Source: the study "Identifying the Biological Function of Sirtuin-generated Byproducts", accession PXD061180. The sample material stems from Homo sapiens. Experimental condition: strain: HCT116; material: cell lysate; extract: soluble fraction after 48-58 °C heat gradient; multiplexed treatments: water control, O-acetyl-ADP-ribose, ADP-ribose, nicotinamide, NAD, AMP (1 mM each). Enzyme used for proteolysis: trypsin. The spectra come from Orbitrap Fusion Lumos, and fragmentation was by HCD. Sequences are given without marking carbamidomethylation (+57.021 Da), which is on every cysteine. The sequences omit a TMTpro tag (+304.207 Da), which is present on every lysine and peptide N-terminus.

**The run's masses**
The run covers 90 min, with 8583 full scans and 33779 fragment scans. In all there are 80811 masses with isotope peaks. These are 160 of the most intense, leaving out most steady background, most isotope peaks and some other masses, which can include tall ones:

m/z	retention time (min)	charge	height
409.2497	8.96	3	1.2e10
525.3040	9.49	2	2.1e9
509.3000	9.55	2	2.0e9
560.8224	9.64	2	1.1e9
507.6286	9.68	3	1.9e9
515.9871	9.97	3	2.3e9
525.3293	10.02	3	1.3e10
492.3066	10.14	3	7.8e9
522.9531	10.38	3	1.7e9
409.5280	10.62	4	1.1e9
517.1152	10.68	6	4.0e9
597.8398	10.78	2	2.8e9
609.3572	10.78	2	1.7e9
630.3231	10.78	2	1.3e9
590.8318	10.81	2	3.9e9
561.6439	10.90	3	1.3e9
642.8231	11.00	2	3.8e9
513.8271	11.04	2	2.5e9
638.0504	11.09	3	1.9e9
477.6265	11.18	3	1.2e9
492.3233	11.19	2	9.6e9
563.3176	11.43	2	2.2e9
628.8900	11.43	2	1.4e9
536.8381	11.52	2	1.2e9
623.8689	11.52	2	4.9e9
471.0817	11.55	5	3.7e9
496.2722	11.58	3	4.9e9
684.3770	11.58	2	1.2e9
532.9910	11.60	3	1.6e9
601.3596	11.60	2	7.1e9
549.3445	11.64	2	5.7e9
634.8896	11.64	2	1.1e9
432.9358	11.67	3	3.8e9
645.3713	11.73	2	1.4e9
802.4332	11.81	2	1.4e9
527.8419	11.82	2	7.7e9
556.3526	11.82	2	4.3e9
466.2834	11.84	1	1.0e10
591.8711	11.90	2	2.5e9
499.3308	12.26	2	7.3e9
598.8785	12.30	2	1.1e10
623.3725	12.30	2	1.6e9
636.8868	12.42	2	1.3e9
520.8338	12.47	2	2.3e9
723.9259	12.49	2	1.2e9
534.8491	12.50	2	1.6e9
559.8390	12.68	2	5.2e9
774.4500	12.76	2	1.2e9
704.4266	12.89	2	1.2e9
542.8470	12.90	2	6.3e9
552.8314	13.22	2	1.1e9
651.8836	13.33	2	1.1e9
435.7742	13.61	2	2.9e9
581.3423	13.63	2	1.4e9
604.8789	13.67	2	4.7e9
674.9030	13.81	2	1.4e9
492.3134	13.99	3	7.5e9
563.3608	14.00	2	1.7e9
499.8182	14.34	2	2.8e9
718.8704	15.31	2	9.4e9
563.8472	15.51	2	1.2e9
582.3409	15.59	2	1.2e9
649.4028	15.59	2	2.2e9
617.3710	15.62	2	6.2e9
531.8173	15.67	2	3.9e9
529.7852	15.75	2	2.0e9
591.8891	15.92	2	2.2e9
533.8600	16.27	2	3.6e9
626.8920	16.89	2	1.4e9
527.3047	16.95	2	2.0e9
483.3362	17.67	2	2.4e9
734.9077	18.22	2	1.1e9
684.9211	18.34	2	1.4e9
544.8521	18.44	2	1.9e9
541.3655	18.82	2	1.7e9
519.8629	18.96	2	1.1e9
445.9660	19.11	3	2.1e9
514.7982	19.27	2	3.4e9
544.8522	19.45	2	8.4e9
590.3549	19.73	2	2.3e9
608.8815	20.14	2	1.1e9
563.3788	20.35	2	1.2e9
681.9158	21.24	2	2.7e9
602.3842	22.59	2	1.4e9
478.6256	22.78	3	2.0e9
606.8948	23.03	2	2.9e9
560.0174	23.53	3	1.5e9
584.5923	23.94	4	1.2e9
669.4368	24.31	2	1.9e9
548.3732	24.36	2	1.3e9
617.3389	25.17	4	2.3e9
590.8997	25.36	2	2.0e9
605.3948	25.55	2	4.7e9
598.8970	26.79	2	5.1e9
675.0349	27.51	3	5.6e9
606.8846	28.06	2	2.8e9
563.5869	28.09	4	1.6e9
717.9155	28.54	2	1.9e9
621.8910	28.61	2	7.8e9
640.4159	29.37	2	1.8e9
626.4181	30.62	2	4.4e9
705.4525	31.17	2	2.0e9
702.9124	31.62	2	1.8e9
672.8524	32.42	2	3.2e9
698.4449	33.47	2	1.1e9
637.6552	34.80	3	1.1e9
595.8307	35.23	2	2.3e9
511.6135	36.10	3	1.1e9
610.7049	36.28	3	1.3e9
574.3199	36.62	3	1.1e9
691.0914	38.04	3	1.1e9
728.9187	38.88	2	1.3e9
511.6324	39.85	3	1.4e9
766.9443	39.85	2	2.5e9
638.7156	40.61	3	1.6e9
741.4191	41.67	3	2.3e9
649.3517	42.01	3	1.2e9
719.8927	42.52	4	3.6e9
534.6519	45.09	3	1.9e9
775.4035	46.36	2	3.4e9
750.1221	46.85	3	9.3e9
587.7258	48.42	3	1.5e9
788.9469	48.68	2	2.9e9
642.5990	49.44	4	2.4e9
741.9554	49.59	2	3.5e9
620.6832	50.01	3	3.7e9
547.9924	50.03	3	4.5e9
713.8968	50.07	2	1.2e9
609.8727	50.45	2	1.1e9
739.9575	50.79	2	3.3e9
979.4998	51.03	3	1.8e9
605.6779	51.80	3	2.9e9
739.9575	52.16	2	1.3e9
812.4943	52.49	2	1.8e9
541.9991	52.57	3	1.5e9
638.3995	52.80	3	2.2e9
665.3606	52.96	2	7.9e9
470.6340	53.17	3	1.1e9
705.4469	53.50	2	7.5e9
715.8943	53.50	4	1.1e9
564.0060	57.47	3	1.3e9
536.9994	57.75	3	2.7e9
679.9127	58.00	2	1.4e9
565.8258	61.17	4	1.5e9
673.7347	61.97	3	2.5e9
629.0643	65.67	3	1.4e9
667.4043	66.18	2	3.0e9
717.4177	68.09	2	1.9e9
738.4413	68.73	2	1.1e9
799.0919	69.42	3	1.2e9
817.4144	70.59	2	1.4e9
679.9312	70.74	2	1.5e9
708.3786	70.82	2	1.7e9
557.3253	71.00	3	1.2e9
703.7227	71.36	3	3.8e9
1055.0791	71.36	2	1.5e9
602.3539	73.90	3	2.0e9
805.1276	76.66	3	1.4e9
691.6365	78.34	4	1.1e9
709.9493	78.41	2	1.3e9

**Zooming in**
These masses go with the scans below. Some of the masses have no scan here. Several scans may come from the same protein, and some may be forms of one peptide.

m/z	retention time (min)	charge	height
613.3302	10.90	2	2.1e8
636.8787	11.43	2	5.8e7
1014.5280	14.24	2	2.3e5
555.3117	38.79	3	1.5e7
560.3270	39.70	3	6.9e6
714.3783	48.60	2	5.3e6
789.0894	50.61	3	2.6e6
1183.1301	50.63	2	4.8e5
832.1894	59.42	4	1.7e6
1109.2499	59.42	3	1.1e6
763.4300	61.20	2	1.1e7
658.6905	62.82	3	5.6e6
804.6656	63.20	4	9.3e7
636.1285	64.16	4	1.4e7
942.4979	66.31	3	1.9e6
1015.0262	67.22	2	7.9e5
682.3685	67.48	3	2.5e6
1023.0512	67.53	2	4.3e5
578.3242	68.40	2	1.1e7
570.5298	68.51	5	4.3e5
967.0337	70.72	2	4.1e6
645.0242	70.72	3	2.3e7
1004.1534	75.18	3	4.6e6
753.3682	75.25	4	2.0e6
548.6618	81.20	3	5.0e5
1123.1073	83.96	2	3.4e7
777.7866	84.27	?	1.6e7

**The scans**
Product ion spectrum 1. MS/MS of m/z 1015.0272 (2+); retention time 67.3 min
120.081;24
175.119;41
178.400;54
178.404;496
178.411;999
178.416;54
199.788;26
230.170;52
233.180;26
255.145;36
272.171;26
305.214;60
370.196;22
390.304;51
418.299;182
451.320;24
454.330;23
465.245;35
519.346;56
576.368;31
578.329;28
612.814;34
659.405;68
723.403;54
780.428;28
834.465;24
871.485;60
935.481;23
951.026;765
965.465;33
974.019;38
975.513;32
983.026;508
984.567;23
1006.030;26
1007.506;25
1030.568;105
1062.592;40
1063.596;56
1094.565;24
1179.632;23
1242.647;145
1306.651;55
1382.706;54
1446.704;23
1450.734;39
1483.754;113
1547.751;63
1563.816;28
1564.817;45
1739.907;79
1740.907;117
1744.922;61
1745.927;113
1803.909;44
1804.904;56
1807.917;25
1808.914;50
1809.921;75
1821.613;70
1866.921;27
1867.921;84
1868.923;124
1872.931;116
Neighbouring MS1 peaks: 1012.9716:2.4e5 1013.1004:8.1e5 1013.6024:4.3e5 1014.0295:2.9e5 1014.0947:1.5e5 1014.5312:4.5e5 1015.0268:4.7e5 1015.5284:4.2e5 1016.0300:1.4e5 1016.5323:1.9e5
Best hit: LTGM[Oxidation]PDLTLSFM[Oxidation]NPR - probable
Protein: AP-3 complex subunit mu-2 (AP3M2, P53677)
What each peak is:
120.081;24 immonium F
175.119;41 y1
178.400;54 ?
178.404;496 ?
178.411;999 ?
178.416;54 ?
199.788;26 ?
230.170;52 ?
233.180;26 ?
255.145;36 y2-NH3
272.171;26 y2
305.214;60 cleaved tag
370.196;22 ?
390.304;51 a1
418.299;182 b1
451.320;24 ?
454.330;23 ?
465.245;35 ?
519.346;56 b2
576.368;31 b3
578.329;28 ?
612.814;34 ?
659.405;68 b4-CH4SO
723.403;54 b4
780.428;28 ?
834.465;24 ?
871.485;60 b6-CH4SO
935.481;23 b6
951.026;765 ?
965.465;33 ?
974.019;38 ?
975.513;32 ?
983.026;508 prec-CH4SO++
984.567;23 b7-CH4SO
1006.030;26 ?
1007.506;25 ?
1030.568;105 y9-CH4SO
1062.592;40 ?
1063.596;56 ?
1094.565;24 y9
1179.632;23 ?
1242.647;145 y11-CH4SO
1306.651;55 y11
1382.706;54 ?
1446.704;23 y13-CH4SO
1450.734;39 ?
1483.754;113 ?
1547.751;63 y14-CH4SO
1563.816;28 ?
1564.817;45 ?
1739.907;79 ?
1740.907;117 ?
1744.922;61 ?
1745.927;113 ?
1803.909;44 ?
1804.904;56 ?
1807.917;25 ?
1808.914;50 ?
1809.921;75 ?
1821.613;70 ?
1866.921;27 ?
1867.921;84 ?
1868.923;124 ?
1872.931;116 ?

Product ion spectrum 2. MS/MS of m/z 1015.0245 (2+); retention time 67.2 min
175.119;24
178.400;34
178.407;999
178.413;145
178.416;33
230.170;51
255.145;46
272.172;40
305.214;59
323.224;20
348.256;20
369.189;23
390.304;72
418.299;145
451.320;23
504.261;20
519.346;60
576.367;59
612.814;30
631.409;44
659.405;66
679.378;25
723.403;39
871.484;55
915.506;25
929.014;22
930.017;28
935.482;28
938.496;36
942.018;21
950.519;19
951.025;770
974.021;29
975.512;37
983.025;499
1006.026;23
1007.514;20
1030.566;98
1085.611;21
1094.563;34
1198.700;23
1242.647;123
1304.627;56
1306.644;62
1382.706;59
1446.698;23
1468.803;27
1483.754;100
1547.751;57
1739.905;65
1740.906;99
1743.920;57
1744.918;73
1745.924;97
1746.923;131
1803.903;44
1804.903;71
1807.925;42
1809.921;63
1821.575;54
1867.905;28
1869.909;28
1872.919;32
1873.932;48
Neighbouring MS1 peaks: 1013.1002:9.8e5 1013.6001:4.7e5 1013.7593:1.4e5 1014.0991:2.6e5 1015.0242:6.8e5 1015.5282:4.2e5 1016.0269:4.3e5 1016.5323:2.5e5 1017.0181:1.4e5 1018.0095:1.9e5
The same precursor as scan 1 and at about the same time. Shared peaks include that scan's b2, b3, b4, b6, y1, y2, y9 and y11.
Best hit: LTGM[Oxidation]PDLTLSFM[Oxidation]NPR - probable
Protein: AP-3 complex subunit mu-2 (AP3M2, P53677)
What each peak is:
175.119;24 y1
178.400;34 ?
178.407;999 ?
178.413;145 ?
178.416;33 ?
230.170;51 ?
255.145;46 y2-NH3
272.172;40 y2
305.214;59 cleaved tag
323.224;20 ?
348.256;20 ?
369.189;23 y3-NH3
390.304;72 a1
418.299;145 b1
451.320;23 ?
504.261;20 ?
519.346;60 b2
576.367;59 b3
612.814;30 ?
631.409;44 ?
659.405;66 b4-CH4SO
679.378;25 ?
723.403;39 b4
871.484;55 b6-CH4SO
915.506;25 ?
929.014;22 ?
930.017;28 ?
935.482;28 b6
938.496;36 ?
942.018;21 ?
950.519;19 ?
951.025;770 ?
974.021;29 ?
975.512;37 ?
983.025;499 prec-CH4SO++
1006.026;23 prec-H2O++
1007.514;20 ?
1030.566;98 y9-CH4SO
1085.611;21 b8-CH4SO
1094.563;34 y9
1198.700;23 b9-CH4SO
1242.647;123 y11-CH4SO
1304.627;56 ?
1306.644;62 y11
1382.706;59 ?
1446.698;23 y13-CH4SO
1468.803;27 ?
1483.754;100 ?
1547.751;57 y14-CH4SO
1739.905;65 ?
1740.906;99 ?
1743.920;57 ?
1744.918;73 ?
1745.924;97 ?
1746.923;131 ?
1803.903;44 ?
1804.903;71 ?
1807.925;42 ?
1809.921;63 ?
1821.575;54 ?
1867.905;28 ?
1869.909;28 ?
1872.919;32 ?
1873.932;48 ?

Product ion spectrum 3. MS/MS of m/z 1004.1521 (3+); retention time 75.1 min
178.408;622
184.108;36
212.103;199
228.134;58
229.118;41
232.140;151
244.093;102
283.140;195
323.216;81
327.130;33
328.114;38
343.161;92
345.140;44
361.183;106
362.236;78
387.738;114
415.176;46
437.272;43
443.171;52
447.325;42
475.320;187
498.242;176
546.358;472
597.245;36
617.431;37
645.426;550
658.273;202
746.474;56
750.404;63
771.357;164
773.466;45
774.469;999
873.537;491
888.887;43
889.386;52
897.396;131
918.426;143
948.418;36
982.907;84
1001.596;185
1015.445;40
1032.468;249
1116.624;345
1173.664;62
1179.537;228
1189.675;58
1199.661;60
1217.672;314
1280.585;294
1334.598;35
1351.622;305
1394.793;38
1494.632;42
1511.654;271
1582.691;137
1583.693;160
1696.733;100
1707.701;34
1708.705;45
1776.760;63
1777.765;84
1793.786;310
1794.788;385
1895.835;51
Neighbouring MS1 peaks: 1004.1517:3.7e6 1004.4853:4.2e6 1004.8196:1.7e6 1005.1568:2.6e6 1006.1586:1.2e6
Best hit: GIAVEVQDTPNACATFNFLCHEGR - confident
Protein: NADH dehydrogenase [ubiquinone] 1 alpha subcomplex assembly factor 3 (NDUFAF3, Q9BU61)
What each peak is:
178.408;622 ?
184.108;36 internal PN-CO
212.103;199 internal PN
228.134;58 internal VQ
229.118;41 internal VE
232.140;151 y2
244.093;102 internal QD
283.140;195 internal PNA
323.216;81 ?
327.130;33 internal QDT-H2O
328.114;38 ?
343.161;92 internal VQD
345.140;44 internal QDT
361.183;106 y3
362.236;78 b1
387.738;114 ?
415.176;46 ?
437.272;43 ?
443.171;52 internal PNAC
447.325;42 a2
475.320;187 b2
498.242;176 y4
546.358;472 b3
597.245;36 ?
617.431;37 a4
645.426;550 b4
658.273;202 y5
746.474;56 a5
750.404;63 ?
771.357;164 y6
773.466;45 ?
774.469;999 b5
873.537;491 b6
888.887;43 y15-NH3++
889.386;52 y15-NH3++ M+1
897.396;131 y15++
918.426;143 y7
948.418;36 ?
982.907;84 ?
1001.596;185 b7
1015.445;40 y8-NH3
1032.468;249 y8
1116.624;345 b8
1173.664;62 ?
1179.537;228 y9
1189.675;58 a9
1199.661;60 b9-H2O
1217.672;314 b9
1280.585;294 y10
1334.598;35 y11-NH3
1351.622;305 y11
1394.793;38 ?
1494.632;42 y12-NH3
1511.654;271 y12
1582.691;137 y13
1583.693;160 y13 M+1
1696.733;100 y14
1707.701;34 ?
1708.705;45 ?
1776.760;63 y15-NH3
1777.765;84 y15-NH3 M+1
1793.786;310 y15
1794.788;385 y15 M+1
1895.835;51 ?

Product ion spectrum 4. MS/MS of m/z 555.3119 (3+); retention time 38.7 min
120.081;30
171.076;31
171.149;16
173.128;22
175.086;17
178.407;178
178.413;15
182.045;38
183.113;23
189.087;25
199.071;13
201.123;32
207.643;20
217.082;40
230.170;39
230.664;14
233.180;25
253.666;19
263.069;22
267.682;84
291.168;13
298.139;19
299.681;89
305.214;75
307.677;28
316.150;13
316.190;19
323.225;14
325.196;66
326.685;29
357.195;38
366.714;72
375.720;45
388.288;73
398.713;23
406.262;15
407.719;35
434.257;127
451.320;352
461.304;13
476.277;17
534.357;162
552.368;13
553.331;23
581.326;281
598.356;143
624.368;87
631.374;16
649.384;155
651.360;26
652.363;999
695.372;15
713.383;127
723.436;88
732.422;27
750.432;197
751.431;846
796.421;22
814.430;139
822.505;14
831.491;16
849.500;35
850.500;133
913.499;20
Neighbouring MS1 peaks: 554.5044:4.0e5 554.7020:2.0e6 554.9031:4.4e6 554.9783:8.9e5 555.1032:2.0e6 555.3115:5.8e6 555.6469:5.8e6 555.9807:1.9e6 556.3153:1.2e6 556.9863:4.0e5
Best hit: EFAVVTDM[Oxidation]K - confident
Protein: Ankyrin repeat domain-containing protein 10 (ANKRD10, Q9NXR5)
What each peak is:
120.081;30 immonium F
171.076;31 ?
171.149;16 ?
173.128;22 internal VT-CO
175.086;17 ?
178.407;178 ?
178.413;15 ?
182.045;38 ?
183.113;23 internal VT-H2O
189.087;25 internal TD-CO
199.071;13 internal TD-H2O
201.123;32 internal VT
207.643;20 ?
217.082;40 internal TD
230.170;39 ?
230.664;14 ?
233.180;25 ?
253.666;19 ?
263.069;22 internal DM[Oxidation]
267.682;84 y2-CH4SO++
291.168;13 y2-NH3++
298.139;19 internal VTD-H2O
299.681;89 y2++
305.214;75 cleaved tag
307.677;28 ?
316.150;13 internal VTD
316.190;19 ?
323.225;14 ?
325.196;66 y3-CH4SO++
326.685;29 ?
357.195;38 y3++
366.714;72 ?
375.720;45 y4-CH4SO++
388.288;73 ?
398.713;23 y4-H2O++
406.262;15 a1
407.719;35 y4++
434.257;127 b1
451.320;352 y1
461.304;13 ?
476.277;17 ?
534.357;162 y2-CH4SO
552.368;13 ?
553.331;23 a2
581.326;281 b2
598.356;143 y2
624.368;87 a3
631.374;16 ?
649.384;155 y3-CH4SO
651.360;26 ?
652.363;999 b3
695.372;15 y3-H2O
713.383;127 y3
723.436;88 a4
732.422;27 ?
750.432;197 y4-CH4SO
751.431;846 b4
796.421;22 y4-H2O
814.430;139 y4
822.505;14 a5
831.491;16 ?
849.500;35 y5-CH4SO
850.500;133 b5
913.499;20 y5

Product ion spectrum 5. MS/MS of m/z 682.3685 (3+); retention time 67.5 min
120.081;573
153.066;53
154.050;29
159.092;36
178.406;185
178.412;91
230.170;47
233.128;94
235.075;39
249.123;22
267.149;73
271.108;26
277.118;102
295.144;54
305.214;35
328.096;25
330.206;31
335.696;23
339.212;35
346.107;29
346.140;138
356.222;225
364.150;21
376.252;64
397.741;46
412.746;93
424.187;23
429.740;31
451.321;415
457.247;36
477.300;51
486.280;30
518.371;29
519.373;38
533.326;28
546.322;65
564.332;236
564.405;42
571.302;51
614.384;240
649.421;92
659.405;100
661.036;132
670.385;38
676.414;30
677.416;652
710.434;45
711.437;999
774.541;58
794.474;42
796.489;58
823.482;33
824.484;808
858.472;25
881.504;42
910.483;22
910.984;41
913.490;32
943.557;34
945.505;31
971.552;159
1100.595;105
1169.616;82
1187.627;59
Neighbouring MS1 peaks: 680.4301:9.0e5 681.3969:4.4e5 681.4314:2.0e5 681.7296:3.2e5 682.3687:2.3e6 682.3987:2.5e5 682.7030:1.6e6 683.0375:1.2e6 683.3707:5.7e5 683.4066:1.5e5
Best hit: ATSIFFESM[Oxidation]PYK - confident
Protein: Serine hydroxymethyltransferase, mitochondrial (SHMT2, P34897) (or a close relative)
What each peak is:
120.081;573 immonium F
153.066;53 ?
154.050;29 ?
159.092;36 ?
178.406;185 ?
178.412;91 ?
230.170;47 ?
233.128;94 ?
235.075;39 internal SM[Oxidation]
249.123;22 internal FE-CO
267.149;73 internal FF-CO
271.108;26 ?
277.118;102 internal FE
295.144;54 internal FF
305.214;35 cleaved tag
328.096;25 ?
330.206;31 ?
335.696;23 ?
339.212;35 ?
346.107;29 ?
346.140;138 internal FES-H2O
356.222;225 y3++
364.150;21 internal FES
376.252;64 b1
397.741;46 y4-CH4SO++
412.746;93 ?
424.187;23 internal FFE
429.740;31 y4++
451.321;415 y1
457.247;36 ?
477.300;51 b2
486.280;30 ?
518.371;29 ?
519.373;38 ?
533.326;28 ?
546.322;65 b3-H2O
564.332;236 b3
564.405;42 ?
571.302;51 ?
614.384;240 y2
649.421;92 a4
659.405;100 b4-H2O
661.036;132 prec-CH4SO+++
670.385;38 ?
676.414;30 ?
677.416;652 b4
710.434;45 ?
711.437;999 y3
774.541;58 ?
794.474;42 y4-CH4SO
796.489;58 a5
823.482;33 ?
824.484;808 b5
858.472;25 y4
881.504;42 y5-CH4SO
910.483;22 ?
910.984;41 ?
913.490;32 ?
943.557;34 a6
945.505;31 y5
971.552;159 b6
1100.595;105 b7
1169.616;82 b8-H2O
1187.627;59 b8

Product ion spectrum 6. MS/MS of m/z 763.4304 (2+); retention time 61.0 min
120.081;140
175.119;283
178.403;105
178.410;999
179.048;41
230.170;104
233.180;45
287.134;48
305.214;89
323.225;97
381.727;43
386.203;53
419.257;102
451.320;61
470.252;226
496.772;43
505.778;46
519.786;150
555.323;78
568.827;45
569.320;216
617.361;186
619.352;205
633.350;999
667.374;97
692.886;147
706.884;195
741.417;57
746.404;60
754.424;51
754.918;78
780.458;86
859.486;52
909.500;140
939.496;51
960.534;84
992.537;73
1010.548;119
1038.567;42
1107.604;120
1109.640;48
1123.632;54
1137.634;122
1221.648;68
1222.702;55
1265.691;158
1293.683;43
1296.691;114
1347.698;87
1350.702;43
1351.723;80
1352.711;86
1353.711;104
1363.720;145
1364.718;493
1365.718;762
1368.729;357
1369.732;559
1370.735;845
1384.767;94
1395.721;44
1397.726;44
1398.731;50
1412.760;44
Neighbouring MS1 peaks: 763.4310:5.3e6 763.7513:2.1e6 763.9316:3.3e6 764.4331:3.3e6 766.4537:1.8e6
Best hit: NFTLETIVER - confident
Protein: E3 ubiquitin-protein ligase TRIM36 (TRIM36, Q9NQ86)
What each peak is:
120.081;140 immonium F
175.119;283 y1
178.403;105 ?
178.410;999 ?
179.048;41 ?
230.170;104 ?
233.180;45 ?
287.134;48 y2-NH3
305.214;89 cleaved tag
323.225;97 ?
381.727;43 ?
386.203;53 y3-NH3
419.257;102 b1
451.320;61 ?
470.252;226 ?
496.772;43 ?
505.778;46 ?
519.786;150 ?
555.323;78 ?
568.827;45 ?
569.320;216 ?
617.361;186 y5
619.352;205 ?
633.350;999 ?
667.374;97 b3
692.886;147 ?
706.884;195 ?
741.417;57 ?
746.404;60 y6
754.424;51 prec-H2O++
754.918;78 prec-NH3++
780.458;86 b4
859.486;52 y7
909.500;140 b5
939.496;51 ?
960.534;84 y8
992.537;73 b6-H2O
1010.548;119 b6
1038.567;42 ?
1107.604;120 y9
1109.640;48 ?
1123.632;54 b7
1137.634;122 ?
1221.648;68 ?
1222.702;55 b8
1265.691;158 ?
1293.683;43 ?
1296.691;114 ?
1347.698;87 ?
1350.702;43 ?
1351.723;80 ?
1352.711;86 ?
1353.711;104 ?
1363.720;145 ?
1364.718;493 ?
1365.718;762 ?
1368.729;357 ?
1369.732;559 ?
1370.735;845 ?
1384.767;94 ?
1395.721;44 ?
1397.726;44 ?
1398.731;50 ?
1412.760;44 ?

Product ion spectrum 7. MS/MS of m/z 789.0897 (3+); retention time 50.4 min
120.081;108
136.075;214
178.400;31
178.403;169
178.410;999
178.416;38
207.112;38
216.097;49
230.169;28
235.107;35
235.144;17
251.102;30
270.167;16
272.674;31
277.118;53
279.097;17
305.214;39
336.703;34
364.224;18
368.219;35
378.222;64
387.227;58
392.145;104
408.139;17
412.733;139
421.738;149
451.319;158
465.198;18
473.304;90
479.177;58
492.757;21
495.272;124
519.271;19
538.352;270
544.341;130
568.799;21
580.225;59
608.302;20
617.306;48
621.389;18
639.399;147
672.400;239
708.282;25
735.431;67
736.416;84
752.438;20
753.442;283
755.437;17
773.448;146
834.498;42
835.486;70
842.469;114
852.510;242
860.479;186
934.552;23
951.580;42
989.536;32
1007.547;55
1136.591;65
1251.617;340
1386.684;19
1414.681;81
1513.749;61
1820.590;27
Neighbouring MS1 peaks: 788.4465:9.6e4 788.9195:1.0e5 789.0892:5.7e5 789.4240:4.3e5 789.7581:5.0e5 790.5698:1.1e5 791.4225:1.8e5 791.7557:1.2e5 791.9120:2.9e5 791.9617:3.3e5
Best hit: PAAQTSFEDYVVNTSK - confident
Protein: E3 ubiquitin-protein ligase TRIM36 (TRIM36, Q9NQ86)
What each peak is:
120.081;108 immonium F
136.075;214 immonium Y
178.400;31 ?
178.403;169 ?
178.410;999 ?
178.416;38 ?
207.112;38 internal SF-CO
216.097;49 internal NT
230.169;28 ?
235.107;35 internal SF
235.144;17 ?
251.102;30 internal DY-CO
270.167;16 ?
272.674;31 ?
277.118;53 internal FE
279.097;17 internal DY
305.214;39 cleaved tag
336.703;34 ?
364.224;18 ?
368.219;35 y4-H2O++
378.222;64 ?
387.227;58 ?
392.145;104 internal FED
408.139;17 internal EDY
412.733;139 ?
421.738;149 ?
451.319;158 y1
465.198;18 internal TSFE
473.304;90 b2
479.177;58 internal SFED
492.757;21 ?
495.272;124 ?
519.271;19 ?
538.352;270 y2
544.341;130 b3
568.799;21 ?
580.225;59 ?
608.302;20 ?
617.306;48 ?
621.389;18 y3-H2O
639.399;147 y3
672.400;239 b4
708.282;25 ?
735.431;67 y4-H2O
736.416;84 y4-NH3
752.438;20 ?
753.442;283 y4
755.437;17 b5-H2O
773.448;146 b5
834.498;42 y5-H2O
835.486;70 y5-NH3
842.469;114 b6-H2O
852.510;242 y5
860.479;186 b6
934.552;23 y6-NH3
951.580;42 y6
989.536;32 b7-H2O
1007.547;55 b7
1136.591;65 b8
1251.617;340 b9
1386.684;19 a10
1414.681;81 b10
1513.749;61 b11
1820.590;27 ?

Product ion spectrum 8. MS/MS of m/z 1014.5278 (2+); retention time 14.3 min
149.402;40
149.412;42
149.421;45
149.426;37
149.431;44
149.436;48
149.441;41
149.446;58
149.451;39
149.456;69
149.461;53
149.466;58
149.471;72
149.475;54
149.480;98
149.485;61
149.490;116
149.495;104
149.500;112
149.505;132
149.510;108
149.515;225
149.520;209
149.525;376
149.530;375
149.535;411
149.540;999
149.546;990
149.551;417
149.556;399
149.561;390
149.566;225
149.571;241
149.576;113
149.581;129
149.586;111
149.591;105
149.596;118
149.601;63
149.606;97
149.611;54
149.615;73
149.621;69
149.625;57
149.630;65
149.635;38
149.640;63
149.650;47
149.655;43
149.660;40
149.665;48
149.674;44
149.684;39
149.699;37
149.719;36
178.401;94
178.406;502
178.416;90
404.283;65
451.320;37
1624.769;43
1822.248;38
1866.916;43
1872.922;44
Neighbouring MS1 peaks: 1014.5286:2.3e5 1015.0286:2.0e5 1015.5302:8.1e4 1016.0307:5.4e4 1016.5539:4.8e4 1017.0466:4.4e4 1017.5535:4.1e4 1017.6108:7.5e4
Best hit: VYLCNQDENHK - possible
Protein: Desmocollin-2 (DSC2, Q02487), if the peptide is right
What each peak is:
149.402;40 ?
149.412;42 ?
149.421;45 ?
149.426;37 ?
149.431;44 ?
149.436;48 ?
149.441;41 ?
149.446;58 ?
149.451;39 ?
149.456;69 ?
149.461;53 ?
149.466;58 ?
149.471;72 ?
149.475;54 ?
149.480;98 ?
149.485;61 ?
149.490;116 ?
149.495;104 ?
149.500;112 ?
149.505;132 ?
149.510;108 ?
149.515;225 ?
149.520;209 ?
149.525;376 ?
149.530;375 ?
149.535;411 ?
149.540;999 ?
149.546;990 ?
149.551;417 ?
149.556;399 ?
149.561;390 ?
149.566;225 ?
149.571;241 ?
149.576;113 ?
149.581;129 ?
149.586;111 ?
149.591;105 ?
149.596;118 ?
149.601;63 ?
149.606;97 ?
149.611;54 ?
149.615;73 ?
149.621;69 ?
149.625;57 ?
149.630;65 ?
149.635;38 ?
149.640;63 ?
149.650;47 ?
149.655;43 ?
149.660;40 ?
149.665;48 ?
149.674;44 ?
149.684;39 ?
149.699;37 ?
149.719;36 ?
178.401;94 ?
178.406;502 ?
178.416;90 ?
404.283;65 b1
451.320;37 y1
1624.769;43 y10
1822.248;38 ?
1866.916;43 ?
1872.922;44 ?

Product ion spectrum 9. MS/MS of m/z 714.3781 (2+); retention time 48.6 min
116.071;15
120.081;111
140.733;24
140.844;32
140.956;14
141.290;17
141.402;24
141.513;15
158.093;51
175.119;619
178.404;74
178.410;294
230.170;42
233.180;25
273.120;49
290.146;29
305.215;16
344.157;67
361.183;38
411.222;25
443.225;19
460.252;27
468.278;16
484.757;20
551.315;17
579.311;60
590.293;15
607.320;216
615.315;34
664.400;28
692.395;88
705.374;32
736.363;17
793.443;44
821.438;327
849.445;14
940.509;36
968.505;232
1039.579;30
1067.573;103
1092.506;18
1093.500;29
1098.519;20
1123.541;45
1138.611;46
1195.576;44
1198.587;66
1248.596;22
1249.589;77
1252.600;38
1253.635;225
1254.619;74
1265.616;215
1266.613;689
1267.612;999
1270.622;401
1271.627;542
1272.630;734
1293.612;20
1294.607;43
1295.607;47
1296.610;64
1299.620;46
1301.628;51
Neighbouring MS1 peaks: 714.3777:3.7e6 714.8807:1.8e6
Best hit: Q[Ammonia-loss]YIEFVADR - likely
Protein: Ribonucleoside-diphosphate reductase subunit M2 (RRM2, P31350) (or a close relative), if the peptide is right
What each peak is:
116.071;15 ?
120.081;111 immonium F
140.733;24 ?
140.844;32 ?
140.956;14 ?
141.290;17 ?
141.402;24 ?
141.513;15 ?
158.093;51 y1-NH3
175.119;619 y1
178.404;74 ?
178.410;294 ?
230.170;42 ?
233.180;25 ?
273.120;49 y2-NH3
290.146;29 y2
305.215;16 cleaved tag
344.157;67 y3-NH3
361.183;38 y3
411.222;25 ?
443.225;19 y4-NH3
460.252;27 y4
468.278;16 ?
484.757;20 ?
551.315;17 a2
579.311;60 b2
590.293;15 y5-NH3
607.320;216 y5
615.315;34 ?
664.400;28 a3
692.395;88 b3
705.374;32 prec-H2O++
736.363;17 y6
793.443;44 a4
821.438;327 b4
849.445;14 y7
940.509;36 a5
968.505;232 b5
1039.579;30 a6
1067.573;103 b6
1092.506;18 ?
1093.500;29 ?
1098.519;20 ?
1123.541;45 ?
1138.611;46 b7
1195.576;44 ?
1198.587;66 ?
1248.596;22 ?
1249.589;77 ?
1252.600;38 ?
1253.635;225 b8
1254.619;74 ?
1265.616;215 ?
1266.613;689 ?
1267.612;999 ?
1270.622;401 ?
1271.627;542 ?
1272.630;734 ?
1293.612;20 ?
1294.607;43 ?
1295.607;47 ?
1296.610;64 ?
1299.620;46 ?
1301.628;51 ?

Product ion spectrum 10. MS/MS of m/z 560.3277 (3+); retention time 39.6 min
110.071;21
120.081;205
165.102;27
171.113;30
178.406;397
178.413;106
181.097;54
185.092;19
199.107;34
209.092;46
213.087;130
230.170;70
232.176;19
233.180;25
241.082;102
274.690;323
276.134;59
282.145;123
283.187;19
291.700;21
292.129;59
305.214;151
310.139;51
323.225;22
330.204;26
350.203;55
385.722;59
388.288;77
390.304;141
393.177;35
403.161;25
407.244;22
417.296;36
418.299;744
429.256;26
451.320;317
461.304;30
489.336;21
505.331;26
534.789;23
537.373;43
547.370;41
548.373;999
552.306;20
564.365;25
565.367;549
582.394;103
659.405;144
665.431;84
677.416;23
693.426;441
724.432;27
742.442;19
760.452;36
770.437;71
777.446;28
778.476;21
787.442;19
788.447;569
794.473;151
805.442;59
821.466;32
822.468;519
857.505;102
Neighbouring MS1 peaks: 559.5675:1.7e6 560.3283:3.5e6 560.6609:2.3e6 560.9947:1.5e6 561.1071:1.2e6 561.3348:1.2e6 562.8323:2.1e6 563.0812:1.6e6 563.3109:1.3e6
Best hit: no peptide assigned

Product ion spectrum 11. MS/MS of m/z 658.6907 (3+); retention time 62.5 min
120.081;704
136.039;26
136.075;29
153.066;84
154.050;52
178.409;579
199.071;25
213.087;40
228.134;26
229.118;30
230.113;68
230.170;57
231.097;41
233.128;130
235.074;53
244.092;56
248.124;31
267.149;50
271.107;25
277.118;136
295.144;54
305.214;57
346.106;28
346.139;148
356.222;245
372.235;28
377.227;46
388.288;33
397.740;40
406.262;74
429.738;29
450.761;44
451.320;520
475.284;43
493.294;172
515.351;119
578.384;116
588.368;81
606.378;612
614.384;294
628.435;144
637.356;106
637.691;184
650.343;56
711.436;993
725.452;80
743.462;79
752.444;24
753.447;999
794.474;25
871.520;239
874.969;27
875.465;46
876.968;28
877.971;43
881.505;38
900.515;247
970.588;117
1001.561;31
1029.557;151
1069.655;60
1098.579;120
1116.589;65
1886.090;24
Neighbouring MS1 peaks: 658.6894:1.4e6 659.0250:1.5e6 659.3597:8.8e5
Relative to scan 5, the neutral mass is about 71.03 Da lighter. Recurring here: that scan's y1, y2, y3, y3++ and y4++. Shifted by that mass: that scan's b2 to 406.262 (b1 here), b3 to 493.294 (b2 here), b4 to 606.378 (b3 here), b5 to 753.447 (b4 here), b6 to 900.515 (b5 here).
Best hit: TSIFFESM[Oxidation]PYK - confident
Protein: Serine hydroxymethyltransferase, mitochondrial (SHMT2, P34897) (or a close relative)
What each peak is:
120.081;704 immonium F
136.039;26 ?
136.075;29 immonium Y
153.066;84 ?
154.050;52 ?
178.409;579 ?
199.071;25 ?
213.087;40 ?
228.134;26 ?
229.118;30 ?
230.113;68 ?
230.170;57 ?
231.097;41 ?
233.128;130 ?
235.074;53 internal SM[Oxidation]
244.092;56 ?
248.124;31 ?
267.149;50 internal FF-CO
271.107;25 ?
277.118;136 internal FE
295.144;54 internal FF
305.214;57 cleaved tag
346.106;28 ?
346.139;148 ?
356.222;245 y3++
372.235;28 ?
377.227;46 ?
388.288;33 ?
397.740;40 y4-CH4SO++
406.262;74 b1
429.738;29 y4++
450.761;44 ?
451.320;520 y1
475.284;43 b2-H2O
493.294;172 b2
515.351;119 ?
578.384;116 a3
588.368;81 b3-H2O
606.378;612 b3
614.384;294 y2
628.435;144 ?
637.356;106 prec-CH4SO+++
637.691;184 prec-CH4SO+++ M+1
650.343;56 ?
711.436;993 y3
725.452;80 a4
743.462;79 ?
752.444;24 ?
753.447;999 b4
794.474;25 y4-CH4SO
871.520;239 ?
874.969;27 ?
875.465;46 ?
876.968;28 ?
877.971;43 ?
881.505;38 y5-CH4SO
900.515;247 b5
970.588;117 ?
1001.561;31 a6
1029.557;151 b6
1069.655;60 ?
1098.579;120 b7-H2O
1116.589;65 b7
1886.090;24 ?

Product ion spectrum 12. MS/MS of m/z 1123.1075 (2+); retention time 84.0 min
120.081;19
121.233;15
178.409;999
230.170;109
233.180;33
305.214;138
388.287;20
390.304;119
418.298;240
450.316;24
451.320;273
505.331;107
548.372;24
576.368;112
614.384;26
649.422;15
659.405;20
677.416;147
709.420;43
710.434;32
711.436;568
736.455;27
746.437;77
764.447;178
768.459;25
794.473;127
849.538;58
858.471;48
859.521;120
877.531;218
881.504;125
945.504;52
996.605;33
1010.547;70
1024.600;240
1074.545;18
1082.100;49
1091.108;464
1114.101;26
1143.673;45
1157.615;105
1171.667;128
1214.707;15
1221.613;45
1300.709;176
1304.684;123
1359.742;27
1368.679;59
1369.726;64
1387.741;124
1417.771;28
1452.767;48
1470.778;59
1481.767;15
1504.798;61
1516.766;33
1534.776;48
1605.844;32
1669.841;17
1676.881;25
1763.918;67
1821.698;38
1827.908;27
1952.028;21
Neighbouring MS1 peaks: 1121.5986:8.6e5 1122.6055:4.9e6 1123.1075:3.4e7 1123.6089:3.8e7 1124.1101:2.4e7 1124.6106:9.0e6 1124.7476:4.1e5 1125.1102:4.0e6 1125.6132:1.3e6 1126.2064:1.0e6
Against scan 5, the neutral mass is about 200.12 Da heavier. Recurring here: scan 5's y1, y2, y3, y4 and y5. Shifted by that mass: scan 5's b1 to 576.368 (b3 here), b2 to 677.416 (b4 here), b3 to 764.447 (b5 here), b4 to 877.531 (b6 here), b5 to 1024.600 (b7 here).
Best hit: ISATSIFFESM[Oxidation]PYK - confident
Protein: Serine hydroxymethyltransferase, mitochondrial (SHMT2, P34897) (or a close relative)
What each peak is:
120.081;19 immonium F
121.233;15 ?
178.409;999 ?
230.170;109 ?
233.180;33 ?
305.214;138 cleaved tag
388.287;20 ?
390.304;119 a1
418.298;240 b1
450.316;24 ?
451.320;273 y1
505.331;107 b2
548.372;24 a3
576.368;112 b3
614.384;26 y2
649.422;15 a4
659.405;20 b4-H2O
677.416;147 b4
709.420;43 ?
710.434;32 ?
711.436;568 y3
736.455;27 a5
746.437;77 b5-H2O
764.447;178 b5
768.459;25 ?
794.473;127 y4-CH4SO
849.538;58 a6
858.471;48 y4
859.521;120 b6-H2O
877.531;218 b6
881.504;125 y5-CH4SO
945.504;52 y5
996.605;33 a7
1010.547;70 y6-CH4SO
1024.600;240 b7
1074.545;18 y6
1082.100;49 ?
1091.108;464 prec-CH4SO++
1114.101;26 prec-H2O++
1143.673;45 a8
1157.615;105 y7-CH4SO
1171.667;128 b8
1214.707;15 ?
1221.613;45 y7
1300.709;176 b9
1304.684;123 y8-CH4SO
1359.742;27 a10
1368.679;59 y8
1369.726;64 b10-H2O
1387.741;124 b10
1417.771;28 y9-CH4SO
1452.767;48 ?
1470.778;59 b11-CH4SO
1481.767;15 y9
1504.798;61 y10-CH4SO
1516.766;33 b11-H2O
1534.776;48 b11
1605.844;32 y11-CH4SO
1669.841;17 y11
1676.881;25 y12-CH4SO
1763.918;67 y13-CH4SO
1821.698;38 ?
1827.908;27 y13
1952.028;21 ?

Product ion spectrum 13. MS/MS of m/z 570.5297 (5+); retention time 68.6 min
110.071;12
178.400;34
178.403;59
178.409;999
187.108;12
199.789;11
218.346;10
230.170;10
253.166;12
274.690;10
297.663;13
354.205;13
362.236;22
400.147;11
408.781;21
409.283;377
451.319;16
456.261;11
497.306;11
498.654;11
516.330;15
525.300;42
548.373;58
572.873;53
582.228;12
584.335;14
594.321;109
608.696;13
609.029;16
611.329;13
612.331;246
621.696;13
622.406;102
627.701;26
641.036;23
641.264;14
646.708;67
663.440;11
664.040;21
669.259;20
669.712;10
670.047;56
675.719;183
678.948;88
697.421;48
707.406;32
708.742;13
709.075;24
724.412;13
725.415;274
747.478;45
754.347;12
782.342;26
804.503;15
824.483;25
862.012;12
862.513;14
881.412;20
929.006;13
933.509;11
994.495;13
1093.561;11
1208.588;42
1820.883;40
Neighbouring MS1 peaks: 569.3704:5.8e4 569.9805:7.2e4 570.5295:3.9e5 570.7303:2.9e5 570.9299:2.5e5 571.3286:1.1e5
Best hit: GYSLVSGGTDNHLVLVDLRPK - confident
Protein: Serine hydroxymethyltransferase, mitochondrial (SHMT2, P34897)
What each peak is:
110.071;12 immonium H
178.400;34 ?
178.403;59 ?
178.409;999 ?
187.108;12 internal VS
199.789;11 ?
218.346;10 ?
230.170;10 ?
253.166;12 ?
274.690;10 y2++
297.663;13 ?
354.205;13 ?
362.236;22 b1
400.147;11 ?
408.781;21 ?
409.283;377 y4++
451.319;16 y1
456.261;11 ?
497.306;11 a2
498.654;11 y10+++
516.330;15 y6++
525.300;42 b2
548.373;58 y2
572.873;53 y7++
582.228;12 ?
584.335;14 a3
594.321;109 b3-H2O
608.696;13 y13+++
609.029;16 y13+++ M+1
611.329;13 ?
612.331;246 b3
621.696;13 ?
622.406;102 y8++
627.701;26 y14+++
641.036;23 ?
641.264;14 ?
646.708;67 y15+++
663.440;11 ?
664.040;21 ?
669.259;20 ?
669.712;10 ?
670.047;56 ?
675.719;183 y16+++
678.948;88 y9++
697.421;48 a4
707.406;32 b4-H2O
708.742;13 y17+++
709.075;24 y17+++ M+1
724.412;13 ?
725.415;274 b4
747.478;45 y10++
754.347;12 ?
782.342;26 ?
804.503;15 y11++
824.483;25 b5
862.012;12 y12++
862.513;14 y12++ M+1
881.412;20 ?
929.006;13 ?
933.509;11 ?
994.495;13 ?
1093.561;11 ?
1208.588;42 ?
1820.883;40 ?

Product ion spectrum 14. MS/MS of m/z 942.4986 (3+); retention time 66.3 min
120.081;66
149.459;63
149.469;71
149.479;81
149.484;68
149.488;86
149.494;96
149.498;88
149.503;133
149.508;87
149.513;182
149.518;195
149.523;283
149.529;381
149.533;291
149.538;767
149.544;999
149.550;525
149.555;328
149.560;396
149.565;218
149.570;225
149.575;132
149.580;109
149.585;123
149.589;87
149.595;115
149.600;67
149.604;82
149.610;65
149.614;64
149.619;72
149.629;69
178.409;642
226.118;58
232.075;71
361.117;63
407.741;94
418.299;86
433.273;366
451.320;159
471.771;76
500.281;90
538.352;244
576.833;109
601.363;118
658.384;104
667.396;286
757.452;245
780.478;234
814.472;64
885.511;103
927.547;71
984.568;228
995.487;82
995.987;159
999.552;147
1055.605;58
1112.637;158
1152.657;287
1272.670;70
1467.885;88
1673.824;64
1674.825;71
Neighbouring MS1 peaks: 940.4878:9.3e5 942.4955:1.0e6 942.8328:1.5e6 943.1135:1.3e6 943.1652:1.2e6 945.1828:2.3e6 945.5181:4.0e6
Best hit: QPAGVGAGGLCAESNPAGFLESK - confident
Protein: Tectonic-3 (TCTN3, Q6NUS6)
What each peak is:
120.081;66 immonium F
149.459;63 ?
149.469;71 ?
149.479;81 ?
149.484;68 ?
149.488;86 ?
149.494;96 ?
149.498;88 ?
149.503;133 ?
149.508;87 ?
149.513;182 ?
149.518;195 ?
149.523;283 ?
149.529;381 ?
149.533;291 ?
149.538;767 ?
149.544;999 ?
149.550;525 ?
149.555;328 ?
149.560;396 ?
149.565;218 ?
149.570;225 ?
149.575;132 ?
149.580;109 ?
149.585;123 ?
149.589;87 ?
149.595;115 ?
149.600;67 ?
149.604;82 ?
149.610;65 ?
149.614;64 ?
149.619;72 ?
149.629;69 ?
178.409;642 ?
226.118;58 internal PAG
232.075;71 ?
361.117;63 internal CAE
407.741;94 ?
418.299;86 ?
433.273;366 b1
451.320;159 y1
471.771;76 ?
500.281;90 ?
538.352;244 y2
576.833;109 y8++
601.363;118 b3
658.384;104 b4
667.396;286 y3
757.452;245 b5
780.478;234 y4
814.472;64 b6
885.511;103 b7
927.547;71 y5
984.568;228 y6
995.487;82 ?
995.987;159 ?
999.552;147 b9
1055.605;58 y7
1112.637;158 b10
1152.657;287 y8
1272.670;70 b11
1467.885;88 ?
1673.824;64 b15
1674.825;71 b15 M+1

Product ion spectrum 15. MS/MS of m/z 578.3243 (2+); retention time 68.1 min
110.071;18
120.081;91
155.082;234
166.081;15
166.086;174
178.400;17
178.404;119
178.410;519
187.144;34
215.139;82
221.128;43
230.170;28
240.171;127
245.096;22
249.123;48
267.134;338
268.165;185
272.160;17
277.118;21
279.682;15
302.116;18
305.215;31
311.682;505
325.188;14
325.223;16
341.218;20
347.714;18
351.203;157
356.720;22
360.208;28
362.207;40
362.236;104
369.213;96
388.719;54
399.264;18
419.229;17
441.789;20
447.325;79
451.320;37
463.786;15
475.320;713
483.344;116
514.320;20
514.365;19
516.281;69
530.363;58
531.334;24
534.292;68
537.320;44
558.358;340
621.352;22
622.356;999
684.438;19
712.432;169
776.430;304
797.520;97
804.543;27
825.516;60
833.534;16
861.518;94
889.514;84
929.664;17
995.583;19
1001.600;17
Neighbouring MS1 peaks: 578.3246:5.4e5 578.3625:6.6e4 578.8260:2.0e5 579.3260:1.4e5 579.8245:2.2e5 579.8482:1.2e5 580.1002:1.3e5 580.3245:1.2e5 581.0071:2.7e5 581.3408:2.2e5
Best hit: GLM[Oxidation]PGLTF - confident
Protein: Ribonucleoside-diphosphate reductase subunit M2 (RRM2, P31350) (or a close relative)
What each peak is:
110.071;18 ?
120.081;91 immonium F
155.082;234 internal PG
166.081;15 ?
166.086;174 y1
178.400;17 ?
178.404;119 ?
178.410;519 ?
187.144;34 internal LT-CO
215.139;82 internal LT
221.128;43 ?
230.170;28 ?
240.171;127 ?
245.096;22 internal M[Oxidation]P
249.123;48 y2-H2O
267.134;338 y2
268.165;185 internal PGL
272.160;17 internal GLT
277.118;21 ?
279.682;15 ?
302.116;18 internal M[Oxidation]PG
305.215;31 cleaved tag
311.682;505 ?
325.188;14 ?
325.223;16 ?
341.218;20 ?
347.714;18 ?
351.203;157 ?
356.720;22 ?
360.208;28 ?
362.207;40 y3-H2O
362.236;104 b1
369.213;96 internal PGLT
388.719;54 ?
399.264;18 ?
419.229;17 y4-H2O
441.789;20 ?
447.325;79 a2
451.320;37 ?
463.786;15 ?
475.320;713 b2
483.344;116 ?
514.320;20 ?
514.365;19 ?
516.281;69 y5-H2O
530.363;58 ?
531.334;24 ?
534.292;68 y5
537.320;44 ?
558.358;340 b3-CH4SO
621.352;22 ?
622.356;999 b3
684.438;19 ?
712.432;169 b5-CH4SO
776.430;304 b5
797.520;97 ?
804.543;27 ?
825.516;60 b6-CH4SO
833.534;16 ?
861.518;94 a6
889.514;84 b6
929.664;17 ?
995.583;19 ?
1001.600;17 ?

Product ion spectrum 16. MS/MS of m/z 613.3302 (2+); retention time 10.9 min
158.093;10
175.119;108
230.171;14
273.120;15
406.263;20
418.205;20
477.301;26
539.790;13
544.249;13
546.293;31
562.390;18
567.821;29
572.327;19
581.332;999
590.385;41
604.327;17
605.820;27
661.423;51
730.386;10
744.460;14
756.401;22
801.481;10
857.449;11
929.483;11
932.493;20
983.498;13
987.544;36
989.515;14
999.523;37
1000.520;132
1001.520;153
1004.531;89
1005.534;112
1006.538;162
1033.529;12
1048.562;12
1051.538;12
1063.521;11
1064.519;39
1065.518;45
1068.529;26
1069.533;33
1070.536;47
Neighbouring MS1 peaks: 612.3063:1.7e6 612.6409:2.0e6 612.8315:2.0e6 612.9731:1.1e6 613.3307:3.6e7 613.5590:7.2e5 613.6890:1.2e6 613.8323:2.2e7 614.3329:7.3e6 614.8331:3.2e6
Best hit: TALAM[Oxidation]GADR - probable
Protein: Electron transfer flavoprotein subunit beta (ETFB, P38117)
What each peak is:
158.093;10 y1-NH3
175.119;108 y1
230.171;14 ?
273.120;15 y2-NH3
406.263;20 b1
418.205;20 y4
477.301;26 b2
539.790;13 ?
544.249;13 ?
546.293;31 ?
562.390;18 a3
567.821;29 ?
572.327;19 ?
581.332;999 prec-CH4SO++
590.385;41 b3
604.327;17 prec-H2O++
605.820;27 ?
661.423;51 b4
730.386;10 ?
744.460;14 b5-CH4SO
756.401;22 y8-CH4SO
801.481;10 b6-CH4SO
857.449;11 ?
929.483;11 ?
932.493;20 ?
983.498;13 ?
987.544;36 b8-CH4SO
989.515;14 ?
999.523;37 ?
1000.520;132 ?
1001.520;153 ?
1004.531;89 ?
1005.534;112 ?
1006.538;162 ?
1033.529;12 b8-H2O
1048.562;12 ?
1051.538;12 b8
1063.521;11 ?
1064.519;39 ?
1065.518;45 ?
1068.529;26 ?
1069.533;33 ?
1070.536;47 ?

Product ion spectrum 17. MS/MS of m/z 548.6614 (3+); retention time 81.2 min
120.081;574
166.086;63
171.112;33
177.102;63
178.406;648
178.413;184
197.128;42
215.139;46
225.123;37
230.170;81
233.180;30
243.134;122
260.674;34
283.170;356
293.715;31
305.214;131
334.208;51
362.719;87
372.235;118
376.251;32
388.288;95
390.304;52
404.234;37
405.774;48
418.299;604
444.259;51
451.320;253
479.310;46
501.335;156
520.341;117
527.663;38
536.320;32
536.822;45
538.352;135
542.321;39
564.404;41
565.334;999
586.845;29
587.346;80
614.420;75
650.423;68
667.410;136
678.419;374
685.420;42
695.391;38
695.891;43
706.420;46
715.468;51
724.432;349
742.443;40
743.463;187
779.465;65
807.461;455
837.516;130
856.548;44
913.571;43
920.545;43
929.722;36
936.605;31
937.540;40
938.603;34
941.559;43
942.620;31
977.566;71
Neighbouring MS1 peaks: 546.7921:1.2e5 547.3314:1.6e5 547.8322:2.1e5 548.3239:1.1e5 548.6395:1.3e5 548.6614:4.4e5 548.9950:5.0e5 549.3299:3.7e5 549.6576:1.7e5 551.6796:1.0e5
Best hit: LM[Oxidation]LELGFS[Dehydrated]K - likely
Protein: Ribonucleoside-diphosphate reductase subunit M2 (RRM2, P31350), if the peptide is right
What each peak is:
120.081;574 immonium F
166.086;63 ?
171.112;33 internal LG
177.102;63 ?
178.406;648 ?
178.413;184 ?
197.128;42 ?
215.139;46 internal LE-CO
225.123;37 internal LE-H2O
230.170;81 ?
233.180;30 ?
243.134;122 internal LE
260.674;34 y2++
283.170;356 ?
293.715;31 ?
305.214;131 cleaved tag
334.208;51 y3++
362.719;87 y4++
372.235;118 ?
376.251;32 ?
388.288;95 ?
390.304;52 a1
404.234;37 ?
405.774;48 ?
418.299;604 b1
444.259;51 ?
451.320;253 y1
479.310;46 ?
501.335;156 b2-CH4SO
520.341;117 y2
527.663;38 ?
536.320;32 ?
536.822;45 ?
538.352;135 ?
542.321;39 ?
564.404;41 ?
565.334;999 b2
586.845;29 ?
587.346;80 ?
614.420;75 b3-CH4SO
650.423;68 a3
667.410;136 y3
678.419;374 b3
685.420;42 ?
695.391;38 ?
695.891;43 ?
706.420;46 y4-H2O
715.468;51 ?
724.432;349 y4
742.443;40 ?
743.463;187 b4-CH4SO
779.465;65 a4
807.461;455 b4
837.516;130 y5
856.548;44 b5-CH4SO
913.571;43 b6-CH4SO
920.545;43 b5
929.722;36 ?
936.605;31 ?
937.540;40 ?
938.603;34 ?
941.559;43 ?
942.620;31 ?
977.566;71 b6

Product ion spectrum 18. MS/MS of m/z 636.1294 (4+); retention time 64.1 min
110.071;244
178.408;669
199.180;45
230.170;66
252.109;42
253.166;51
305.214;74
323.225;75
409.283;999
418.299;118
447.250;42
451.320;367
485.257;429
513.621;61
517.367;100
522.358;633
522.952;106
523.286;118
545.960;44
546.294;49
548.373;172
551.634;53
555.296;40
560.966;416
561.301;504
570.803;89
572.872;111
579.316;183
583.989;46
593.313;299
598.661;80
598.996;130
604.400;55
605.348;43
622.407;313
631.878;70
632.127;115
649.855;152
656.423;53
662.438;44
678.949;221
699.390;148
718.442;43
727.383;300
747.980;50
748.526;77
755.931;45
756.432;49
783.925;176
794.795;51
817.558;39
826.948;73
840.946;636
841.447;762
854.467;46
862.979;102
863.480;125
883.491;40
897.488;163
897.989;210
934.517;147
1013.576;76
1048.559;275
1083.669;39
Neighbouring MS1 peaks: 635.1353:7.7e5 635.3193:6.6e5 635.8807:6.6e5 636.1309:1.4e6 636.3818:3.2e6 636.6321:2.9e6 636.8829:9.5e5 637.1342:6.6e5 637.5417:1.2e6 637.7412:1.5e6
Compared with scan 13, the neutral mass is about 307.12 Da lighter. Recurring here: that scan's y1, y2, y4++, y7++, y8++ and y9++. Shifted by that mass: that scan's b4 to 418.299 (b1 here), b5 to 517.367 (b2 here).
Best hit: LVSGGTDNHLVLVDLRPK - confident
Protein: Serine hydroxymethyltransferase, mitochondrial (SHMT2, P34897)
What each peak is:
110.071;244 immonium H
178.408;669 ?
199.180;45 ?
230.170;66 ?
252.109;42 ?
253.166;51 ?
305.214;74 cleaved tag
323.225;75 ?
409.283;999 y4++
418.299;118 b1
447.250;42 ?
451.320;367 y1
485.257;429 ?
513.621;61 ?
517.367;100 b2
522.358;633 ?
522.952;106 ?
523.286;118 ?
545.960;44 ?
546.294;49 ?
548.373;172 y2
551.634;53 ?
555.296;40 ?
560.966;416 ?
561.301;504 ?
570.803;89 ?
572.872;111 y7++
579.316;183 ?
583.989;46 ?
593.313;299 b9++
598.661;80 ?
598.996;130 ?
604.400;55 b3
605.348;43 ?
622.407;313 y8++
631.878;70 prec-NH3++++
632.127;115 prec-NH3++++ M+1
649.855;152 b10++
656.423;53 ?
662.438;44 ?
678.949;221 y9++
699.390;148 b11++
718.442;43 b5
727.383;300 ?
747.980;50 ?
748.526;77 ?
755.931;45 b12++
756.432;49 b12++ M+1
783.925;176 ?
794.795;51 ?
817.558;39 y4
826.948;73 ?
840.946;636 ?
841.447;762 ?
854.467;46 b14-NH3++
862.979;102 b14++
863.480;125 b14++ M+1
883.491;40 ?
897.488;163 ?
897.989;210 ?
934.517;147 b7
1013.576;76 ?
1048.559;275 b8
1083.669;39 ?

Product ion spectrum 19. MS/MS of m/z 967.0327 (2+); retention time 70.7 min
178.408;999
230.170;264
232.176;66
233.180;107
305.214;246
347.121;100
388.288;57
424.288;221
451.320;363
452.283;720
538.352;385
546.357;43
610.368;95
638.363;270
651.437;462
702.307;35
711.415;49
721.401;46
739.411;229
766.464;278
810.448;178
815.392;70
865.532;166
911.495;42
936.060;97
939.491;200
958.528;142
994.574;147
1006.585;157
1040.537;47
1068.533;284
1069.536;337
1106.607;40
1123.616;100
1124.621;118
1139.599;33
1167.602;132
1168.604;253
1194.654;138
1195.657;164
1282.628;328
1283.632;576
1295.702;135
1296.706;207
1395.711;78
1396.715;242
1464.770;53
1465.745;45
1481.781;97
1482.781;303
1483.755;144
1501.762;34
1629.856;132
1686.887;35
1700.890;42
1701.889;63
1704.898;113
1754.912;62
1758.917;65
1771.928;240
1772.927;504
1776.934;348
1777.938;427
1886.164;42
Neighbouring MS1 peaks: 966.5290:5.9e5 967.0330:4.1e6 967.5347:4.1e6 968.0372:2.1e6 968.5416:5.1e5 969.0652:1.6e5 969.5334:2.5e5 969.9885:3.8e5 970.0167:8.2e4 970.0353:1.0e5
Best hit: FWTAEEVDLSK - confident
Protein: Ribonucleoside-diphosphate reductase subunit M2 (RRM2, P31350) (or a close relative)
What each peak is:
178.408;999 ?
230.170;264 ?
232.176;66 ?
233.180;107 ?
305.214;246 cleaved tag
347.121;100 ?
388.288;57 ?
424.288;221 a1
451.320;363 y1
452.283;720 b1
538.352;385 y2
546.357;43 ?
610.368;95 a2
638.363;270 b2
651.437;462 y3
702.307;35 ?
711.415;49 a3
721.401;46 b3-H2O
739.411;229 b3
766.464;278 y4
810.448;178 b4
815.392;70 ?
865.532;166 y5
911.495;42 a5
936.060;97 ?
939.491;200 b5
958.528;142 prec-NH3++
994.574;147 y6
1006.585;157 ?
1040.537;47 a6
1068.533;284 b6
1069.536;337 b6 M+1
1106.607;40 ?
1123.616;100 y7
1124.621;118 y7 M+1
1139.599;33 a7
1167.602;132 b7
1168.604;253 ?
1194.654;138 y8
1195.657;164 y8 M+1
1282.628;328 b8
1283.632;576 ?
1295.702;135 y9
1296.706;207 y9 M+1
1395.711;78 b9
1396.715;242 ?
1464.770;53 ?
1465.745;45 ?
1481.781;97 y10
1482.781;303 ?
1483.755;144 ?
1501.762;34 ?
1629.856;132 ?
1686.887;35 ?
1700.890;42 ?
1701.889;63 ?
1704.898;113 ?
1754.912;62 ?
1758.917;65 ?
1771.928;240 ?
1772.927;504 ?
1776.934;348 ?
1777.938;427 ?
1886.164;42 ?

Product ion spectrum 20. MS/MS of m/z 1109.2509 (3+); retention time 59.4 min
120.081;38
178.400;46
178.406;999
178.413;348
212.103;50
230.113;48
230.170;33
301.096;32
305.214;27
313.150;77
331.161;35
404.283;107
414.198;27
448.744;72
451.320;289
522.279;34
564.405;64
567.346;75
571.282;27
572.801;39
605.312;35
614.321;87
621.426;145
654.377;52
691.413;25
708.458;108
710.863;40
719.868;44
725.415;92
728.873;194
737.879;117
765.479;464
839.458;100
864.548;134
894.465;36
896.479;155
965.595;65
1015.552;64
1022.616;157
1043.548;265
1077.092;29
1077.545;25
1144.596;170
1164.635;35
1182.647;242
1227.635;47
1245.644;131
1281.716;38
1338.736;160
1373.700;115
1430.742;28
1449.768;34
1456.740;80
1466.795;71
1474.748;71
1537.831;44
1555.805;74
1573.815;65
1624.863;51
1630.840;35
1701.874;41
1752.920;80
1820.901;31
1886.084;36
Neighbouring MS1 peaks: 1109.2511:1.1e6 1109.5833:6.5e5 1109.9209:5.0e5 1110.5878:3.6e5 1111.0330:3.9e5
Best hit: VYSANGFTTQTVGASAQGVCGTVGSGIK - confident
Protein: Desmocollin-2 (DSC2, Q02487)
What each peak is:
120.081;38 immonium F
178.400;46 ?
178.406;999 ?
178.413;348 ?
212.103;50 internal TQ-H2O
230.113;48 internal TQ
230.170;33 ?
301.096;32 ?
305.214;27 cleaved tag
313.150;77 internal TTQ-H2O
331.161;35 internal TTQ
404.283;107 b1
414.198;27 ?
448.744;72 ?
451.320;289 y1
522.279;34 ?
564.405;64 y2
567.346;75 b2
571.282;27 ?
572.801;39 ?
605.312;35 ?
614.321;87 ?
621.426;145 y3
654.377;52 b3
691.413;25 ?
708.458;108 y4
710.863;40 ?
719.868;44 ?
725.415;92 b4
728.873;194 ?
737.879;117 ?
765.479;464 y5
839.458;100 b5
864.548;134 y6
894.465;36 ?
896.479;155 b6
965.595;65 y7
1015.552;64 a7
1022.616;157 y8
1043.548;265 b7
1077.092;29 ?
1077.545;25 ?
1144.596;170 b8
1164.635;35 y9-H2O
1182.647;242 y9
1227.635;47 b9-H2O
1245.644;131 b9
1281.716;38 y10
1338.736;160 y11
1373.700;115 b10
1430.742;28 ?
1449.768;34 y12-NH3
1456.740;80 b11-H2O
1466.795;71 y12
1474.748;71 b11
1537.831;44 y13
1555.805;74 b12-H2O
1573.815;65 b12
1624.863;51 y14
1630.840;35 b13
1701.874;41 b14
1752.920;80 y16
1820.901;31 ?
1886.084;36 ?

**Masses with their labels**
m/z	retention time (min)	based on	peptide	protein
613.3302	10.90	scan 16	TALAM[Oxidation]GADR	ETFB
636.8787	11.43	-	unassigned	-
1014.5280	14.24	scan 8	VYLCNQDENHK (uncertain)	DSC2, if the peptide is right
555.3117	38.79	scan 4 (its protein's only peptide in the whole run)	EFAVVTDM[Oxidation]K	ANKRD10 (rests on one peptide)
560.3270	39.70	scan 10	unassigned	-
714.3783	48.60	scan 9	Q[Ammonia-loss]YIEFVADR (uncertain)	RRM2 (or a close relative), if the peptide is right
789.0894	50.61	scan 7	PAAQTSFEDYVVNTSK	TRIM36
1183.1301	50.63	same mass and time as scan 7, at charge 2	PAAQTSFEDYVVNTSK	TRIM36
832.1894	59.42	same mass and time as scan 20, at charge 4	VYSANGFTTQTVGASAQGVCGTVGSGIK	DSC2
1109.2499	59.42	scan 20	VYSANGFTTQTVGASAQGVCGTVGSGIK	DSC2
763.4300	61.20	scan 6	NFTLETIVER	TRIM36
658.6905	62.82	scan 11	TSIFFESM[Oxidation]PYK	SHMT2 (or a close relative)
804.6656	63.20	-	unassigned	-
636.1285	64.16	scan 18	LVSGGTDNHLVLVDLRPK	SHMT2
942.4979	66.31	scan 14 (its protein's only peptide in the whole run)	QPAGVGAGGLCAESNPAGFLESK	TCTN3 (rests on one peptide)
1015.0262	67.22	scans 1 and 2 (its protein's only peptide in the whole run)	LTGM[Oxidation]PDLTLSFM[Oxidation]NPR	AP3M2 (rests on one peptide)
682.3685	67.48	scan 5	ATSIFFESM[Oxidation]PYK	SHMT2 (or a close relative)
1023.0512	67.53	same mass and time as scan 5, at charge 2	ATSIFFESM[Oxidation]PYK	SHMT2 (or a close relative)
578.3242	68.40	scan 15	GLM[Oxidation]PGLTF	RRM2 (or a close relative)
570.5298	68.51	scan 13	GYSLVSGGTDNHLVLVDLRPK	SHMT2
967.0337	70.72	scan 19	FWTAEEVDLSK	RRM2 (or a close relative)
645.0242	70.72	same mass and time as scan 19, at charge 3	FWTAEEVDLSK	RRM2 (or a close relative)
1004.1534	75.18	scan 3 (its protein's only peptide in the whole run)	GIAVEVQDTPNACATFNFLCHEGR	NDUFAF3 (rests on one peptide)
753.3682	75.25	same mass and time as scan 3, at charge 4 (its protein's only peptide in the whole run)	GIAVEVQDTPNACATFNFLCHEGR	NDUFAF3 (rests on one peptide)
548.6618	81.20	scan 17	LM[Oxidation]LELGFS[Dehydrated]K (uncertain)	RRM2, if the peptide is right
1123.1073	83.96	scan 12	ISATSIFFESM[Oxidation]PYK	SHMT2 (or a close relative)
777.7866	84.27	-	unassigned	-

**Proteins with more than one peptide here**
- Scans 5, 11, 12, 13 and 18: 5 peptides of Serine hydroxymethyltransferase, mitochondrial (SHMT2, P34897). These scans cover residues 183-196 and 369-389 of its 504 residues. 3 of the peptides could also come from a close relative.
- Scans 6 and 7: 2 peptides of E3 ubiquitin-protein ligase TRIM36 (TRIM36, Q9NQ86). These scans cover residues 135-144 and 387-402 of its 728 residues.
- Scans 15 and 19: 2 peptides of Ribonucleoside-diphosphate reductase subunit M2 (RRM2, P31350). These scans cover residues 101-111 and 250-257 of its 389 residues. Each could also come from a close relative. Scans 9 and 17 may belong here too.